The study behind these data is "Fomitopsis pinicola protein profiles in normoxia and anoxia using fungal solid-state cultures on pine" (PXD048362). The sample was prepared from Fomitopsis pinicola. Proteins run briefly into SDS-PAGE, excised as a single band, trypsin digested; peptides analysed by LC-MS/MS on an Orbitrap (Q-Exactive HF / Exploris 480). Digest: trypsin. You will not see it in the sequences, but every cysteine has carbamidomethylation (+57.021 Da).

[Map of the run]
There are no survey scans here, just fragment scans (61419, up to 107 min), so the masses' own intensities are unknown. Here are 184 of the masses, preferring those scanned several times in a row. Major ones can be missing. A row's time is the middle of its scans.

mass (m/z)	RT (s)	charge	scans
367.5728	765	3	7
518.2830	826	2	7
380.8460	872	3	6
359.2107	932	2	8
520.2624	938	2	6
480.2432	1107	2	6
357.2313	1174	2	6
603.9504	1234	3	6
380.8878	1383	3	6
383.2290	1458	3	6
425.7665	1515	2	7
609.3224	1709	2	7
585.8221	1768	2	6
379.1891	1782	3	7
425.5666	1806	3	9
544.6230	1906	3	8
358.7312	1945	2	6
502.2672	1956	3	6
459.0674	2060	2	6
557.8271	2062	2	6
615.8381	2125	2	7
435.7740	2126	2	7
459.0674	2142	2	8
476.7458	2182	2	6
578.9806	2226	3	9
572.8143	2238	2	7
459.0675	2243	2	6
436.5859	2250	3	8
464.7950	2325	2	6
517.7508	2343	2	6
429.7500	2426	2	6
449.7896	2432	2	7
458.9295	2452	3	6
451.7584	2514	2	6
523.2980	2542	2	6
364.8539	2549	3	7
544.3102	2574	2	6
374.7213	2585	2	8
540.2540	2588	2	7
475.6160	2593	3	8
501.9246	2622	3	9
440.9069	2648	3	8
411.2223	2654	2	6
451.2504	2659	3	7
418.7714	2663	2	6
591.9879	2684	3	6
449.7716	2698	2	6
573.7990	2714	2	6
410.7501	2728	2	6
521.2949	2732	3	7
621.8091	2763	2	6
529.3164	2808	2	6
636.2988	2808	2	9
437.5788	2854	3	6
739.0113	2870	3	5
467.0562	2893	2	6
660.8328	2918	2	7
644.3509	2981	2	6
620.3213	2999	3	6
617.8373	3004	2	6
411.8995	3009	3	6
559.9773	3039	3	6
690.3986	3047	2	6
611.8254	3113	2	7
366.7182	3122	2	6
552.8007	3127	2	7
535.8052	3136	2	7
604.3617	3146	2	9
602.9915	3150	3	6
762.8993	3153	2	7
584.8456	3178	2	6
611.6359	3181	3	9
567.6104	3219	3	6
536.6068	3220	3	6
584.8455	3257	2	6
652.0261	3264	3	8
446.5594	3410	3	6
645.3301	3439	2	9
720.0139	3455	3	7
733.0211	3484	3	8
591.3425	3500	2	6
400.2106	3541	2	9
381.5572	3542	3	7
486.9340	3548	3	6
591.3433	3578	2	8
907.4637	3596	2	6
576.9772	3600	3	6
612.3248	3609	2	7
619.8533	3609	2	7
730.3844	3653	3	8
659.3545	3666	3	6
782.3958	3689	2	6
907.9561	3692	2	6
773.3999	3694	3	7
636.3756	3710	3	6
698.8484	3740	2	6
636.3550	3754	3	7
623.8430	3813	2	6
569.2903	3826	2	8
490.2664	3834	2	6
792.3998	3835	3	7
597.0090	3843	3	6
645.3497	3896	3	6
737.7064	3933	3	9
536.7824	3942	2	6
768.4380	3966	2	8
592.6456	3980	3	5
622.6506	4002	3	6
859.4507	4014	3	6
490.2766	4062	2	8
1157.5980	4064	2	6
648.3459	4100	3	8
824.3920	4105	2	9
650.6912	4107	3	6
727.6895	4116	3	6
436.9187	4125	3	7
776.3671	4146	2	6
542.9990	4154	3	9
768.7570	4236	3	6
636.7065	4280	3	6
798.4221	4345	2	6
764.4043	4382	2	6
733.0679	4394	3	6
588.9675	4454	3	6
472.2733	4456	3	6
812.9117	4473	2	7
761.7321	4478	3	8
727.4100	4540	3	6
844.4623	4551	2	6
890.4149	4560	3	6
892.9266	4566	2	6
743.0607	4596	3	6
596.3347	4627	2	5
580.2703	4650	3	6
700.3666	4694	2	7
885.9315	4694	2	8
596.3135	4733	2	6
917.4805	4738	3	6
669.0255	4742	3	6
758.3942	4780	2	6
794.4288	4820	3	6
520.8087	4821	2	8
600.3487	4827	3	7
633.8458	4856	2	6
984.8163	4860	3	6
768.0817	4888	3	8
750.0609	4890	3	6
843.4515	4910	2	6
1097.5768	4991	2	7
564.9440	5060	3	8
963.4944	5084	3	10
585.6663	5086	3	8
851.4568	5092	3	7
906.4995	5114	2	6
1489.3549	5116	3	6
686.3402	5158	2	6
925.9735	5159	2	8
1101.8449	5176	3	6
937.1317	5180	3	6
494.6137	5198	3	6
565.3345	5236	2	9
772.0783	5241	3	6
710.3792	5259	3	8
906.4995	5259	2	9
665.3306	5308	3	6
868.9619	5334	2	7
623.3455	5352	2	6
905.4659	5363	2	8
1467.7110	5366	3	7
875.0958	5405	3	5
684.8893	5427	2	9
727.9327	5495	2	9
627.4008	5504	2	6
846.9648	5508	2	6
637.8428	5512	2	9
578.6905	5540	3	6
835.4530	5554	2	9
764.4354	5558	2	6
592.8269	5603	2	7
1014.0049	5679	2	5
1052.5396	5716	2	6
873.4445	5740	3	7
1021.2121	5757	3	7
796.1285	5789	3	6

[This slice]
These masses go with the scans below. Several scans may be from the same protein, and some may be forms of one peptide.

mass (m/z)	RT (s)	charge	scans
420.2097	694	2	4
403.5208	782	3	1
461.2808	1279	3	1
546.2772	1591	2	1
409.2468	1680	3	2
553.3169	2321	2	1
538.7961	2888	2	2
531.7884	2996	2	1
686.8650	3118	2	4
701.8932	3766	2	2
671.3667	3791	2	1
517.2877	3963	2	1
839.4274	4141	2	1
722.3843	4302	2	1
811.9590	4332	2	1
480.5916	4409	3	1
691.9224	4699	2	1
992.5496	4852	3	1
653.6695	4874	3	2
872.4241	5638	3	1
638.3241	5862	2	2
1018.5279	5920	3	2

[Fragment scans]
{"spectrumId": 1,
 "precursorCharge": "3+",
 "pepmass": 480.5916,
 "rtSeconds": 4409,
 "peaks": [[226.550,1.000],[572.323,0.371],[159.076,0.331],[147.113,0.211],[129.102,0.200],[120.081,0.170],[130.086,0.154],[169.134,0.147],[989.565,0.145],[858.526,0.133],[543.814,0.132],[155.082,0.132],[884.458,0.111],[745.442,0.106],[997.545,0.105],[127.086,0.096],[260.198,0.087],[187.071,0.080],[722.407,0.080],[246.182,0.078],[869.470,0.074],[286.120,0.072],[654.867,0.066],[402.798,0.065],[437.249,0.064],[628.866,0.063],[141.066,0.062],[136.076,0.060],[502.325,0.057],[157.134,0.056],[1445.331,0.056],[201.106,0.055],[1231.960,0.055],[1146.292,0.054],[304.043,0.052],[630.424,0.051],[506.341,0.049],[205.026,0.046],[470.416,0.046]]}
Labelled peaks: 147.11 (y(1)+), 246.18 (y(2)+), 506.34 (y(4)+), 722.41 (y(6)+), 869.47 (y(7)+), 654.87 (y(11)++), 129.10 (y(1)-H2O+), 130.09 (y(1)-NH3+), 201.11 (a(2)+), 120.08 (F immonium)
Best hit: MPVDKFTDLFVK
Chance of being right: 0.99

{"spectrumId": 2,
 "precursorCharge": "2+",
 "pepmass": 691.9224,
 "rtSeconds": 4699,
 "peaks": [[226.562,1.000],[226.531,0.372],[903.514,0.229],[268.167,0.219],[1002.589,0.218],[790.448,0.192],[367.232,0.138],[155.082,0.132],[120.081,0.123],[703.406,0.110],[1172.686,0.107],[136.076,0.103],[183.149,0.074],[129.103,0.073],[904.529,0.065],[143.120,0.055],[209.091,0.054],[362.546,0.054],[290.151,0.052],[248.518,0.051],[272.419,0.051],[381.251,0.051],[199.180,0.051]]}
Labelled peaks: 703.41 (y(7)+), 790.45 (y(8)+), 903.51 (y(9)+), 1002.59 (y(10)+), 1172.69 (y(12)+), 268.17 (b(3)+), 381.25 (b(4)+), 183.15 (a(2)+), 367.23 (int. PGIV)
Best hit: IPGIVISASVLSAR
Chance of being right: 0.90

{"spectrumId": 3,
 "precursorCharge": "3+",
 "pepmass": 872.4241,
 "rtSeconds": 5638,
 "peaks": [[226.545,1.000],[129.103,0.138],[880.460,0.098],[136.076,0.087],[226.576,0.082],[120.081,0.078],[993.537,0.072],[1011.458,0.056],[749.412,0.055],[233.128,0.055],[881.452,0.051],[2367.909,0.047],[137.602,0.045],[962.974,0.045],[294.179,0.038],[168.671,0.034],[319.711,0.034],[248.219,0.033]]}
Labelled peaks: 294.18 (y(2)+), 749.41 (y(6)+), 880.46 (y(7)+), 993.54 (y(8)+), 1011.46 (b(8)+), 129.10 (y(1)-H2O+), 120.08 (F immonium), 136.08 (Y immonium)
Best hit: SKPFEFQM[+15.9949]PYSTYIMENVLFK
Chance of being right: 0.90

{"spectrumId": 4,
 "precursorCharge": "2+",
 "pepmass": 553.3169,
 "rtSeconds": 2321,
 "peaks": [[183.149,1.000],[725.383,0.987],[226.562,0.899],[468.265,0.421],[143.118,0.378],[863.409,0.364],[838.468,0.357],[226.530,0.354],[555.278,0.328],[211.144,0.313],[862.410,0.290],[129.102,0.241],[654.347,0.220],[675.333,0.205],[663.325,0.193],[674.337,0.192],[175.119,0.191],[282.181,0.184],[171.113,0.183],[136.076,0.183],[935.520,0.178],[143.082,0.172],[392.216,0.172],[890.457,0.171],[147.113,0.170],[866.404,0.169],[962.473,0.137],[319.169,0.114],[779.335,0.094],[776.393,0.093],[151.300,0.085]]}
Labelled peaks: 147.11 (y(1)+), 392.22 (y(4)+), 555.28 (y(5)+), 654.35 (y(6)+), 725.38 (y(7)+), 838.47 (y(8)+), 935.52 (y(9)+), 468.27 (y(9)++), 171.11 (b(2)+), 129.10 (y(1)-H2O+), 143.12 (a(2)+), 183.15 (int. PI-CO), 211.14 (int. PI), 282.18 (int. API), 136.08 (Y immonium)
Best hit: VAPIAVYTSGK
Chance of being right: 0.99

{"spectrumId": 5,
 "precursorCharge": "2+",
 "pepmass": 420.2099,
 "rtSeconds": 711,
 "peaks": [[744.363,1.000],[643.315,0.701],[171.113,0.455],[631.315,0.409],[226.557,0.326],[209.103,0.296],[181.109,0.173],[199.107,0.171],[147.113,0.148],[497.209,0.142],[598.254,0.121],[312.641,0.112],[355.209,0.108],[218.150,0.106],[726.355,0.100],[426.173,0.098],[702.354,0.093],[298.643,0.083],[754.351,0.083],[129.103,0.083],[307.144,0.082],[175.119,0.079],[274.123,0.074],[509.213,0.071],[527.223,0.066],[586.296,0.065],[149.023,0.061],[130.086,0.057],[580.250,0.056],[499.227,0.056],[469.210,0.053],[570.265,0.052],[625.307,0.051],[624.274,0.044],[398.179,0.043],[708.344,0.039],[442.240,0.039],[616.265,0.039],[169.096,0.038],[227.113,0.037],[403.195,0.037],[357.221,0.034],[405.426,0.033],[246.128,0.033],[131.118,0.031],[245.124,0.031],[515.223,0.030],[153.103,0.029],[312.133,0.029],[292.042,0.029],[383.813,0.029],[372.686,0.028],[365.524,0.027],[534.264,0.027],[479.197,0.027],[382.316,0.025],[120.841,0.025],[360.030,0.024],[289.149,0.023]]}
Labelled peaks: 175.12 (y(1)+), 534.26 (y(5)+), 631.32 (y(6)+), 702.35 (y(7)+), 209.10 (b(2)+), 245.12 (y(2)-NH3+), 403.20 (y(4)-NH3+), 181.11 (a(2)+)
Best hit: HAPNTGSR
Chance of being right: 0.75
Runners-up: another sequence or form, 0.25

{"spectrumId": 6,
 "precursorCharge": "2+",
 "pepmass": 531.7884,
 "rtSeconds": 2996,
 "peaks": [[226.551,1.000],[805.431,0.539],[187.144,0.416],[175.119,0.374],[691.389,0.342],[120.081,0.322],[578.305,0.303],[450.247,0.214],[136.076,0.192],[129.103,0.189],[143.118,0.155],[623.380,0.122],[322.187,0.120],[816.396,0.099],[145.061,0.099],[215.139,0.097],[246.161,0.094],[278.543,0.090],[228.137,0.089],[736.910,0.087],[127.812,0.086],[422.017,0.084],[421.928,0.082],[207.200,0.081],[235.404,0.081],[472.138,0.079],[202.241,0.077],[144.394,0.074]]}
Labelled peaks: 175.12 (y(1)+), 322.19 (y(2)+), 450.25 (y(3)+), 578.31 (y(4)+), 691.39 (y(5)+), 805.43 (y(6)+), 145.06 (b(2)+), 228.14 (int. LN), 120.08 (F immonium)
Best hit: SGLNLQQFR
Chance of being right: 0.99

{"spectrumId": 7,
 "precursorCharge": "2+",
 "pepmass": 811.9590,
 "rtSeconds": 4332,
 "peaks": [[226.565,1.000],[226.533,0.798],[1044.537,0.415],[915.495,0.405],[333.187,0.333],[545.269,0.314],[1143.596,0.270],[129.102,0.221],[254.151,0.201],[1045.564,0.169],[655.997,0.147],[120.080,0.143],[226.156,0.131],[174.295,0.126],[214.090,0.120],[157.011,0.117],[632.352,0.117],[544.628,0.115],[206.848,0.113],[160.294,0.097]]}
Labelled peaks: 333.19 (y(3)+), 545.27 (y(5)+), 915.50 (y(9)+), 1044.54 (y(10)+), 1143.60 (y(11)+), 254.15 (int. GPV)
Best hit: LLGPVVEGTIVPN[+0.9840]GTR
Chance of being right: 0.90

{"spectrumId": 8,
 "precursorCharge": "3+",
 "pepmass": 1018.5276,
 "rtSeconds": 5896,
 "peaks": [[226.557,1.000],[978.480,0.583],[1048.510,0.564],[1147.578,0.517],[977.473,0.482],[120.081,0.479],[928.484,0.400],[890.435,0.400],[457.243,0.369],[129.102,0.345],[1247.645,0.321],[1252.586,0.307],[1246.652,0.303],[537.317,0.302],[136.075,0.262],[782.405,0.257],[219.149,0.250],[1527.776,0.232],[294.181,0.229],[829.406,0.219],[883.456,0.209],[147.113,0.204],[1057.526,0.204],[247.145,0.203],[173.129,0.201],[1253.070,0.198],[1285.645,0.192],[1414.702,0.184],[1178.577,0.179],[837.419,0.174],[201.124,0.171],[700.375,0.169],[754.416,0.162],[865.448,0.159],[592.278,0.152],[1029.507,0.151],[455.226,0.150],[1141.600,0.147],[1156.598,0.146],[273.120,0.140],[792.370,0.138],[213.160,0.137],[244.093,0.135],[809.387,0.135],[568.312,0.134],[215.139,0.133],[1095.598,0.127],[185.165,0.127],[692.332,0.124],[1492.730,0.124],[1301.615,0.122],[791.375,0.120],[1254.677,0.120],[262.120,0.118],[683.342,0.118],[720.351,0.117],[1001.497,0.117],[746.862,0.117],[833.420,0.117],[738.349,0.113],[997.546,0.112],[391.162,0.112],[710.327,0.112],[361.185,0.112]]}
Labelled peaks: 147.11 (y(1)+), 537.32 (y(5)+), 700.38 (y(6)+), 829.41 (y(7)+), 928.48 (y(8)+), 1057.53 (y(9)+), 1156.60 (y(10)+), 1285.65 (y(11)+), 1414.70 (y(12)+), 1527.78 (y(13)+), 201.12 (b(2)+), 129.10 (y(1)-H2O+), 683.34 (y(6)-NH3+), 455.23 (b(5)-H2O+), 568.31 (b(6)-H2O+), 173.13 (a(2)+), 273.12 (int. SNA), 136.08 (Y immonium)
Best hit: SISNALLVELNDGTVLEEVEVEYPVGHK
Chance of being right: 0.90

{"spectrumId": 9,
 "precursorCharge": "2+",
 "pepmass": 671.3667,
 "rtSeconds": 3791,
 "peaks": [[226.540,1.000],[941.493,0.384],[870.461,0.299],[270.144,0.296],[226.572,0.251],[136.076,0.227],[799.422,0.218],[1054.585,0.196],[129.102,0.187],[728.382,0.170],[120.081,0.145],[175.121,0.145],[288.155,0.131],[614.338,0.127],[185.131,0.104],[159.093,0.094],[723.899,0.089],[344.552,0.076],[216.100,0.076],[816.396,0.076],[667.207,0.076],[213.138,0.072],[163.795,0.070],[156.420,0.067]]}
Labelled peaks: 175.12 (y(1)+), 614.34 (y(5)+), 799.42 (y(7)+), 870.46 (y(8)+), 941.49 (y(9)+), 1054.59 (y(10)+), 288.16 (b(3)+), 728.38 (b(8)+), 270.14 (b(3)-H2O+), 159.09 (W immonium)
Best hit: TSVLAAANPVWGR
Chance of being right: 0.99

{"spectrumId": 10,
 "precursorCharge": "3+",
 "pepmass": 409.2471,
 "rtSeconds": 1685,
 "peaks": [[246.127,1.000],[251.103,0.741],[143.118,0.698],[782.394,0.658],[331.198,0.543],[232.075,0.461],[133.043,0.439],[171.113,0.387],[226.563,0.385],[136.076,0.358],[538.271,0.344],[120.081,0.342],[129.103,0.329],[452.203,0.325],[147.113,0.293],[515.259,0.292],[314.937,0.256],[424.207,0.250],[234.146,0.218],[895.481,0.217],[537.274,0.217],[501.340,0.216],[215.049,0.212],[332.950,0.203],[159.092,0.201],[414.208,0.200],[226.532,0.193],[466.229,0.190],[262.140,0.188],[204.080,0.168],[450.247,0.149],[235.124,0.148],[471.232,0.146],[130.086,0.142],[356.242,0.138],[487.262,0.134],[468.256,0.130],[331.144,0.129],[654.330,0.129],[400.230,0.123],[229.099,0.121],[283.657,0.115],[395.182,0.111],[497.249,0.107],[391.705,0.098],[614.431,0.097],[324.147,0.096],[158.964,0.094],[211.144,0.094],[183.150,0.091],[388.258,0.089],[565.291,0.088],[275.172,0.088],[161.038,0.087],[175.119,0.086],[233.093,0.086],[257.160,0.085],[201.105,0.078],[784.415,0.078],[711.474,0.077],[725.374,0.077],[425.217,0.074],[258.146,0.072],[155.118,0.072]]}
Labelled peaks: 147.11 (y(1)+), 275.17 (y(2)+), 388.26 (y(3)+), 501.34 (y(4)+), 614.43 (y(5)+), 711.47 (y(6)+), 356.24 (y(6)++), 414.21 (b(4)+), 515.26 (b(5)+), 129.10 (y(1)-H2O+), 130.09 (y(1)-NH3+), 257.16 (y(2)-H2O+), 258.15 (y(2)-NH3+), 497.25 (b(5)-H2O+), 487.26 (a(5)+)
Best hit: RAEGTPLLLQK
Chance of being right: 0.90

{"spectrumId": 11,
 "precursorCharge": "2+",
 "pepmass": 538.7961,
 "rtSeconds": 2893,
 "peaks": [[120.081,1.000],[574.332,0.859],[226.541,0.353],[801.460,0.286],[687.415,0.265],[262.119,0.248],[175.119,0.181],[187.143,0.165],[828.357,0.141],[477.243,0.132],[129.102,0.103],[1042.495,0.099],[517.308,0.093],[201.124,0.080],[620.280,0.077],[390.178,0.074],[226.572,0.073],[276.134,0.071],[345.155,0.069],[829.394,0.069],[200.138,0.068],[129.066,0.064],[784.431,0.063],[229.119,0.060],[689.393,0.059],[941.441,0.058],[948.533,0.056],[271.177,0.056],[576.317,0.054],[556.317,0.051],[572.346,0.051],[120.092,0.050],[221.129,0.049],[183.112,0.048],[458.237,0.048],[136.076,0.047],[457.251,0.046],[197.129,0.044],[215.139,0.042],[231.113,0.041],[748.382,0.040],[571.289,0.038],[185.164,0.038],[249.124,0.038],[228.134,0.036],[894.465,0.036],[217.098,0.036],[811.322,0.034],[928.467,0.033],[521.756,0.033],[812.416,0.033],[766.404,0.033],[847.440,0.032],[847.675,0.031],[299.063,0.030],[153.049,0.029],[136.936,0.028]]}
Labelled peaks: 175.12 (y(1)+), 517.31 (y(4)+), 574.33 (y(5)+), 687.42 (y(6)+), 801.46 (y(7)+), 948.53 (y(8)+), 129.07 (b(2)+), 276.13 (b(3)+), 390.18 (b(4)+), 271.18 (y(2)-NH3+), 556.32 (y(5)-H2O+), 784.43 (y(7)-NH3+), 200.14 (int. NI-CO), 228.13 (int. NI), 262.12 (int. FN), 120.08 (F immonium)
Best hit: GAFNIGTQIR
Chance of being right: 0.99
Looks chimeric with: KEDIDEVVLVGGSTR [z=3] - 477.24 (y(5)+), 689.39 (y(7)+), 829.39 (b(7)+), 928.47 (b(8)+)

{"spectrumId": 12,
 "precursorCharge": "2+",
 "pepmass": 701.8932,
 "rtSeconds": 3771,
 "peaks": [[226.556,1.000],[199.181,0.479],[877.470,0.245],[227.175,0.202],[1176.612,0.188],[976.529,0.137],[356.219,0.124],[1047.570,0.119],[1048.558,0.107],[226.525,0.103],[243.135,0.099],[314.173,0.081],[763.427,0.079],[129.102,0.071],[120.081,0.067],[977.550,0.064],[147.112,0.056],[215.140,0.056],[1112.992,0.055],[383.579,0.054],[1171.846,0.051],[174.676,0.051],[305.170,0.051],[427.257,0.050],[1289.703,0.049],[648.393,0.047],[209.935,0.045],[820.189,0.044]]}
Labelled peaks: 147.11 (y(1)+), 648.39 (y(6)+), 763.43 (y(7)+), 877.47 (y(8)+), 976.53 (y(9)+), 1047.57 (y(10)+), 1176.61 (y(11)+), 1289.70 (y(12)+), 227.18 (b(2)+), 356.22 (b(3)+), 427.26 (b(4)+), 129.10 (y(1)-H2O+), 199.18 (a(2)+), 215.14 (int. LE-CO), 243.14 (int. LE), 314.17 (int. LEA)
Best hit: ILEAVNDSTSLLK
Chance of being right: 0.99

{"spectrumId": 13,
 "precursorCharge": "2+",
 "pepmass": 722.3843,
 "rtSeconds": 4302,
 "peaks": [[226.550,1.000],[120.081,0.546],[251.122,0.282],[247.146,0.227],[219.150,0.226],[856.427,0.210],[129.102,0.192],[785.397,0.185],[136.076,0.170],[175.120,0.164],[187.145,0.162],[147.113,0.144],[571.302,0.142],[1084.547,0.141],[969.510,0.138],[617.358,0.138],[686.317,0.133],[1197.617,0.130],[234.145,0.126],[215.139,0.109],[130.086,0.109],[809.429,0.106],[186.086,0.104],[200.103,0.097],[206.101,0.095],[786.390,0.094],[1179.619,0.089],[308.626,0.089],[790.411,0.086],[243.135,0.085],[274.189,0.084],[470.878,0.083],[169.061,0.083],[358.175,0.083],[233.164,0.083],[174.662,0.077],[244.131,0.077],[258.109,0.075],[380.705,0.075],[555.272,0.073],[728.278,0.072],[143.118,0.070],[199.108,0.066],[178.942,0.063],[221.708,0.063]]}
Labelled peaks: 175.12 (y(1)+), 571.30 (y(6)+), 686.32 (y(7)+), 785.40 (y(8)+), 856.43 (y(9)+), 969.51 (y(10)+), 1084.55 (y(11)+), 1197.62 (y(12)+), 247.15 (b(2)+), 1179.62 (y(12)-H2O+), 219.15 (a(2)+), 120.08 (F immonium)
Best hit: VFLDIAVDGNPAGR
Chance of being right: 0.99

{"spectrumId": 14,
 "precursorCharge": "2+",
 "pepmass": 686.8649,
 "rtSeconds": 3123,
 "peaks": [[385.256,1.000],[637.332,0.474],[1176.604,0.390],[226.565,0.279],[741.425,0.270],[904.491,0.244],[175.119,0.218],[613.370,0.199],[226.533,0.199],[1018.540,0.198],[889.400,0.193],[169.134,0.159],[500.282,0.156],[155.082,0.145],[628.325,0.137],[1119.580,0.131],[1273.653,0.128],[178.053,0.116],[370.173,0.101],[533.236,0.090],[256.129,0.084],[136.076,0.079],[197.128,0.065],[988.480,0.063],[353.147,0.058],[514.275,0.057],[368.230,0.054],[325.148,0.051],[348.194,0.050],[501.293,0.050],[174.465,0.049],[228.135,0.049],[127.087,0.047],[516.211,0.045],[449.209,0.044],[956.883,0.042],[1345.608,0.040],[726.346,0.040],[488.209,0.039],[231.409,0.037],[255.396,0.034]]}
Labelled peaks: 175.12 (y(1)+), 385.26 (y(3)+), 500.28 (y(4)+), 613.37 (y(5)+), 741.43 (y(6)+), 904.49 (y(7)+), 1018.54 (y(8)+), 1119.58 (y(9)+), 1176.60 (y(10)+), 1273.65 (y(11)+), 637.33 (y(11)++), 197.13 (b(2)+), 988.48 (b(9)+), 368.23 (y(3)-NH3+), 628.33 (y(11)-H2O++), 169.13 (a(2)+), 127.09 (int. PG-CO), 155.08 (int. PG), 256.13 (int. PGT), 370.17 (int. PGTN), 533.24 (int. PGTNY), 136.08 (Y immonium)
Best hit: VPGTNYQLDPIR
Chance of being right: 0.99

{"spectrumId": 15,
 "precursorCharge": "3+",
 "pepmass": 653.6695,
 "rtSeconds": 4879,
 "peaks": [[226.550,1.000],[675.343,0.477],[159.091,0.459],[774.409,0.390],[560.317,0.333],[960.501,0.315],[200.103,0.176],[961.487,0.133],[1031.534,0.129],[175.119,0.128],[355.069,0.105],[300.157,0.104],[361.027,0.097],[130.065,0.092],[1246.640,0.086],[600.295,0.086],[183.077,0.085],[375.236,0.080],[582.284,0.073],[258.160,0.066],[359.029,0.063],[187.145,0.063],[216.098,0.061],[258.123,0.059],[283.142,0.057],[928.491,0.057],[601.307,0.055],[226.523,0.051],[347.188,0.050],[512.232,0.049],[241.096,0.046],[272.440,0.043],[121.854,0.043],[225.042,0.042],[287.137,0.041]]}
Labelled peaks: 175.12 (y(1)+), 375.24 (y(3)+), 560.32 (y(5)+), 675.34 (y(6)+), 774.41 (y(7)+), 960.50 (y(8)+), 1031.53 (y(9)+), 1246.64 (y(11)+), 200.10 (b(2)+), 600.30 (b(6)+), 928.49 (b(9)+), 183.08 (b(2)-NH3+), 283.14 (b(3)-H2O+), 512.23 (b(5)-NH3+), 582.28 (b(6)-H2O+), 216.10 (int. SQ), 258.12 (int. AW), 287.14 (int. SQA), 300.16 (int. IDA), 159.09 (W immonium)
Best hit: AQTIDAISQAWVDGQSLR
Chance of being right: 0.99

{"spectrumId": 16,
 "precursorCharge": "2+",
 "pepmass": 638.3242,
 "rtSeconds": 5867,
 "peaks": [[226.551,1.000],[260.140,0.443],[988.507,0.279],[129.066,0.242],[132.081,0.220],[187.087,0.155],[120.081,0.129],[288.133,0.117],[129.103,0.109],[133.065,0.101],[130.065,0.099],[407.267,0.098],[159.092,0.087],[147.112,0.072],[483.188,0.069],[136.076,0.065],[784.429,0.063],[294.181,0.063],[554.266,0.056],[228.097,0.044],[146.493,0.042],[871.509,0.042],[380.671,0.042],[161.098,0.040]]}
Labelled peaks: 147.11 (y(1)+), 294.18 (y(2)+), 407.27 (y(3)+), 784.43 (y(6)+), 988.51 (y(8)+), 288.13 (b(2)+), 129.10 (y(1)-H2O+), 260.14 (a(2)+), 483.19 (int. GFYD), 120.08 (F immonium), 136.08 (Y immonium), 159.09 (W immonium)
Best hit: TWGFYDVLFK
Chance of being right: 0.99

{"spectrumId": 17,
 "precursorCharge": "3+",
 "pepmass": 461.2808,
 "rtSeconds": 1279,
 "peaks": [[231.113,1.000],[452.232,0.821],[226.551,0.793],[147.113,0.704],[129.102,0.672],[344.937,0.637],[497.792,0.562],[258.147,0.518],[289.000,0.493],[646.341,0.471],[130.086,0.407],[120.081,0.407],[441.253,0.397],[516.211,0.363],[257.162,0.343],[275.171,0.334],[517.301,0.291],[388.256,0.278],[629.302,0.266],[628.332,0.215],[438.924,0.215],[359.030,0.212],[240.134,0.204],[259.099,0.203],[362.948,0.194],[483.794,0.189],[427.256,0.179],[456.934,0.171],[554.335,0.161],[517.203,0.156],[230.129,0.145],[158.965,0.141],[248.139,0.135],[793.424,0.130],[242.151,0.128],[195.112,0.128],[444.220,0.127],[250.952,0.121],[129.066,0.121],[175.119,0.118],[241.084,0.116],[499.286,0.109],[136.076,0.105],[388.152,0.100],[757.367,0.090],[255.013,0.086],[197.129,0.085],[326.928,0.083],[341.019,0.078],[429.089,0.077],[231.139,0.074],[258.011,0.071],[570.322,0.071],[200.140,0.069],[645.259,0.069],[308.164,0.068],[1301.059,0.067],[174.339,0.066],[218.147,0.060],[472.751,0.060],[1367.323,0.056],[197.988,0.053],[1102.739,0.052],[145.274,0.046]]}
Against scan 10, the neutral mass is about 156.10 Da heavier. The peaks in common include scan 10's y(1)+, y(2)+ and y(3)+.
Labelled peaks: 147.11 (y(1)+), 275.17 (y(2)+), 388.26 (y(3)+), 441.25 (b(8)++), 497.79 (b(9)++), 554.34 (b(10)++), 129.10 (y(1)-H2O+), 130.09 (y(1)-NH3+), 257.16 (y(2)-H2O+), 258.15 (y(2)-NH3+)
Best hit: RRAEGTPLLLQK
Chance of being right: 0.85
Runners-up: another sequence or form, 0.15

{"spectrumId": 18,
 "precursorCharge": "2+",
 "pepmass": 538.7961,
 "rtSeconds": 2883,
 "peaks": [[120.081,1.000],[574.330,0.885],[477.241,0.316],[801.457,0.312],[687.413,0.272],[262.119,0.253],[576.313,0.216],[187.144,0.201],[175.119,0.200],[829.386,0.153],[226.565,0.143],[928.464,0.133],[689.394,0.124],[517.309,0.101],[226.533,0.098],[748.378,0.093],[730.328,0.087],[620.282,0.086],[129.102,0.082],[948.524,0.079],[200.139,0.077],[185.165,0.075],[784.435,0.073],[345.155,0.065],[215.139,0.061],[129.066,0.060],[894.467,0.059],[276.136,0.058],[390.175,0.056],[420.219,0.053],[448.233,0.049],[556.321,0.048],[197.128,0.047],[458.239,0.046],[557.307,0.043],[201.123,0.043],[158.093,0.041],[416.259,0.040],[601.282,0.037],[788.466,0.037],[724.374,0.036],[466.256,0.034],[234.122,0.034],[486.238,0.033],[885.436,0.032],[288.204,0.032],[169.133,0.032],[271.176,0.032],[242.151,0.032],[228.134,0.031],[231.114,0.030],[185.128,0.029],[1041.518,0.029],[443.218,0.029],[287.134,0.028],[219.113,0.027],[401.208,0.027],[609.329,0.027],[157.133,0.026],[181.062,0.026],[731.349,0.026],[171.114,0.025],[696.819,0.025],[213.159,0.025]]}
Same precursor as scan 11 and at about the same time. Recurring here: scan 11's b(3)+, b(4)+, y(1)+, y(4)+, y(5)+, y(6)+, y(7)+ and y(8)+.
Labelled peaks: 175.12 (y(1)+), 288.20 (y(2)+), 416.26 (y(3)+), 517.31 (y(4)+), 574.33 (y(5)+), 687.41 (y(6)+), 801.46 (y(7)+), 948.52 (y(8)+), 129.07 (b(2)+), 276.14 (b(3)+), 390.18 (b(4)+), 158.09 (y(1)-NH3+), 271.18 (y(2)-NH3+), 556.32 (y(5)-H2O+), 557.31 (y(5)-NH3+), 784.44 (y(7)-NH3+), 466.26 (y(8)-NH3++), 486.24 (b(5)-NH3+), 885.44 (b(9)-NH3+), 171.11 (int. IG), 200.14 (int. NI-CO), 219.11 (int. AF), 228.13 (int. NI), 234.12 (int. FN-CO), 242.15 (int. QI), 262.12 (int. FN), 287.13 (int. GTQ), 120.08 (F immonium)
Best hit: GAFNIGTQIR
Chance of being right: 0.99
Looks chimeric with: KEDIDEVVLVGGSTR [z=3] - 420.22 (y(4)+), 477.24 (y(5)+), 576.31 (y(6)+), 601.28 (b(5)+), 689.39 (y(7)+), 730.33 (b(6)+), 788.47 (y(8)+), 928.46 (b(8)+)

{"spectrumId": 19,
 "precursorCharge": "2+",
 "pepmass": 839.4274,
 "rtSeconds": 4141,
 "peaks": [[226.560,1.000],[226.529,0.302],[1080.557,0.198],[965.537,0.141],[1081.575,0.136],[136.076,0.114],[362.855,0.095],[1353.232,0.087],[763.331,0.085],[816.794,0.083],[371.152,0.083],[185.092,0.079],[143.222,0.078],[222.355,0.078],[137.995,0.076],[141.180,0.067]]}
Labelled peaks: 965.54 (y(8)+), 1080.56 (y(9)+), 185.09 (b(2)+), 371.15 (b(4)+)
Best hit: SPGENIDFQTTILSR
Chance of being right: 0.90

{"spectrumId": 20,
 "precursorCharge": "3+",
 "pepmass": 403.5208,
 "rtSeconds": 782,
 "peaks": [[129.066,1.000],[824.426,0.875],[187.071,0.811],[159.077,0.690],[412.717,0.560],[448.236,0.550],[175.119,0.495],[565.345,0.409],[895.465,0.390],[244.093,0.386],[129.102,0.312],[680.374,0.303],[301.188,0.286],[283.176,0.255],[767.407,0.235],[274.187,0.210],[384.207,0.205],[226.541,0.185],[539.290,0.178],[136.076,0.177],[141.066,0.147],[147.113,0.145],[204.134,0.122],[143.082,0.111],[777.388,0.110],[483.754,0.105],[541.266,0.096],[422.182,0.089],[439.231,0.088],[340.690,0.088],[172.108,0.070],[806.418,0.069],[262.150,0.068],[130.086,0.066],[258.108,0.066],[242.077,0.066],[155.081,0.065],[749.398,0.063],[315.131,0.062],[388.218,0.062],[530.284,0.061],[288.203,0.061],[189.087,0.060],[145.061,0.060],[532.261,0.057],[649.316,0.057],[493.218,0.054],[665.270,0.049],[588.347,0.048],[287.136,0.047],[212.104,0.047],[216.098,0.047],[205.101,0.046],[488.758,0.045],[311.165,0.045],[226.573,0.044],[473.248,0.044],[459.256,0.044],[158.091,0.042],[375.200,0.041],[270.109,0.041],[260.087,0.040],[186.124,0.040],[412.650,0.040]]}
Labelled peaks: 175.12 (y(1)+), 262.15 (y(2)+), 422.18 (y(3)+), 493.22 (y(4)+), 665.27 (y(6)+), 473.25 (b(4)+), 158.09 (y(1)-NH3+), 384.21 (b(3)-H2O+)
Best hit: KSWAAGDACSR
Chance of being right: 0.90
Looks chimeric with: MTRPYTASPGK [z=3] - 147.11 (y(1)+), 204.13 (y(2)+), 301.19 (y(3)+), 388.22 (y(4)+), 459.26 (y(5)+), 649.32 (b(5)+)

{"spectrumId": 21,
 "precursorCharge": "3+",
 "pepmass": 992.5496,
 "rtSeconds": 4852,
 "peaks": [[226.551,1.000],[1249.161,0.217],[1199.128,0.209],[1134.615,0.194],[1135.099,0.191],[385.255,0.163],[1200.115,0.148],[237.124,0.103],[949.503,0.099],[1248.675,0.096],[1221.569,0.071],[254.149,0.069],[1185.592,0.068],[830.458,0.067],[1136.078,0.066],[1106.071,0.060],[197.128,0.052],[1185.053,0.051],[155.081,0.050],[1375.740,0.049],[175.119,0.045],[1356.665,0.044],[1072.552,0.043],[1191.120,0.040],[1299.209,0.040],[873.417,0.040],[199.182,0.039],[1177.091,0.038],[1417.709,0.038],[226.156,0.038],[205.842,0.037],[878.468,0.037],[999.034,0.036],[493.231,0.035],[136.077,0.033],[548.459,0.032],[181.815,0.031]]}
Labelled peaks: 175.12 (y(1)+), 385.26 (y(3)+), 949.50 (y(17)++), 999.03 (y(18)++), 1134.62 (y(21)++), 1199.13 (y(22)++), 1248.68 (y(23)++), 199.18 (a(2)+), 254.15 (int. GPV), 136.08 (Y immonium)
Best hit: LLGPVVEGTIVPNGTRVPGTNYQLDPIR
Chance of being right: 0.90

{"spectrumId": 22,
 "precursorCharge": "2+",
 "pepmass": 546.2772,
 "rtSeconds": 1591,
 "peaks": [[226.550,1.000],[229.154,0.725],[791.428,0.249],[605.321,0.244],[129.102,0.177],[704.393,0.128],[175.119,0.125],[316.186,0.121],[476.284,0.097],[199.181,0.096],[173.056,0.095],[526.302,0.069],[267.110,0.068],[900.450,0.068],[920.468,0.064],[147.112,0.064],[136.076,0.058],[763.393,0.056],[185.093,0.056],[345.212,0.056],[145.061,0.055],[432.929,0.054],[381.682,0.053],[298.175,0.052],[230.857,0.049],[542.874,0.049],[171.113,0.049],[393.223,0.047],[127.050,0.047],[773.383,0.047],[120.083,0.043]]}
Labelled peaks: no assignments
Best hit: no confident match
Seems to contain ions of: DGESVELSTR [z=2] - 173.06 (b(2)+), 175.12 (y(1)+), 476.28 (y(4)+), 605.32 (y(5)+), 704.39 (y(6)+), 791.43 (y(7)+), 920.47 (y(8)+)

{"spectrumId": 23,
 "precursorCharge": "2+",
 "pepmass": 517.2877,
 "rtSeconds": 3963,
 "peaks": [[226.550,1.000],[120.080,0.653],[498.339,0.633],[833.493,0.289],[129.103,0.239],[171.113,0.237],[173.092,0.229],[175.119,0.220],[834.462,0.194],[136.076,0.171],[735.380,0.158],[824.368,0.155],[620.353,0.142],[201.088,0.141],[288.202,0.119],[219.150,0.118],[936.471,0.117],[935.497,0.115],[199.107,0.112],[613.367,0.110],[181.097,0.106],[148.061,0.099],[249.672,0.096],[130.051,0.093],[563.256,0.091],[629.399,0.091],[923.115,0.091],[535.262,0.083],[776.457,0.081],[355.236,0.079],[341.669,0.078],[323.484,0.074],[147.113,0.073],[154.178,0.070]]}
Labelled peaks: 175.12 (y(1)+), 288.20 (y(2)+), 629.40 (y(5)+), 776.46 (y(6)+), 833.49 (y(7)+), 201.09 (b(2)+), 173.09 (a(2)+), 120.08 (F immonium)
Best hit: AEGFLEVIR
Chance of being right: 0.99
Looks chimeric with: GREGYFNIDPILR [z=3] - 498.34 (y(4)+), 563.26 (b(5)+), 613.37 (y(5)+), 824.37 (b(7)+)

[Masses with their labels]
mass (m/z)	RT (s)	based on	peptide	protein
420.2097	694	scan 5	HAPNTGSR (uncertain)	2-methylcitrate dehydratase (S8F7X0), if the peptide is right
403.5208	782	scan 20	KSWAAGDACSR	2-methylcitrate dehydratase (S8F7X0)
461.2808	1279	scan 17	RRAEGTPLLLQK	2-methylcitrate dehydratase (S8F7X0)
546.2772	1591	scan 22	unknown	-
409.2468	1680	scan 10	RAEGTPLLLQK	2-methylcitrate dehydratase (S8F7X0)
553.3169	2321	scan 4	VAPIAVYTSGK	DNA replication licensing factor MCM5 (S8E1N8)
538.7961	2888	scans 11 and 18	GAFNIGTQIR	2-methylcitrate dehydratase (S8F7X0)
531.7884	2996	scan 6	SGLNLQQFR	DNA replication licensing factor MCM5 (S8E1N8)
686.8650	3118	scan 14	VPGTNYQLDPIR	2-methylcitrate dehydratase (S8F7X0)
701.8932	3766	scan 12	ILEAVNDSTSLLK	2-methylcitrate dehydratase (S8F7X0)
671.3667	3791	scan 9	TSVLAAANPVWGR	DNA replication licensing factor MCM5 (S8E1N8)
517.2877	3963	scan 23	AEGFLEVIR	Carboxypeptidase S (A0A165MKI5)
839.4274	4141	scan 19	SPGENIDFQTTILSR	DNA replication licensing factor MCM5 (S8E1N8)
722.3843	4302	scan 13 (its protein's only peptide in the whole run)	VFLDIAVDGNPAGR	Peptidyl-prolyl cis-trans isomerase (S8F4X7) (rests on one peptide)
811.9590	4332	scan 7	LLGPVVEGTIVPN[+0.9840]GTR	2-methylcitrate dehydratase (S8F7X0)
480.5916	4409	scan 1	MPVDKFTDLFVK	2-methylcitrate dehydratase (S8F7X0)
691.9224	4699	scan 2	IPGIVISASVLSAR	DNA replication licensing factor MCM5 (S8E1N8)
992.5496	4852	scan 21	LLGPVVEGTIVPNGTRVPGTNYQLDPIR	2-methylcitrate dehydratase (S8F7X0)
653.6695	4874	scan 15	AQTIDAISQAWVDGQSLR	2-methylcitrate dehydratase (S8F7X0)
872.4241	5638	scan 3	SKPFEFQM[+15.9949]PYSTYIMENVLFK	2-methylcitrate dehydratase (S8F7X0)
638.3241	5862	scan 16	TWGFYDVLFK	2-methylcitrate dehydratase (S8F7X0)
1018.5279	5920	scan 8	SISNALLVELNDGTVLEEVEVEYPVGHK	2-methylcitrate dehydratase (S8F7X0)

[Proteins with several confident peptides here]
- Scans 1, 3, 7, 8, 10, 11, 12, 14, 15, 16, 17, 18, 20 and 21: 13 peptides of 2-methylcitrate dehydratase (FOMPIDRAFT_1024908, S8F7X0, Fomitopsis schrenkii). These scans cover residues 61-98, 188-205, 217-227, 250-280, 398-425, 427-438 and 455-479 of its 480 residues. Scan 5 may belong here too.
- Scans 2, 4, 6, 9 and 19: 5 peptides of DNA replication licensing factor MCM5 (FOMPIDRAFT_1147739, S8E1N8, Fomitopsis schrenkii). These scans cover residues 132-140, 153-166, 407-417, 492-504 and 510-524 of its 748 residues.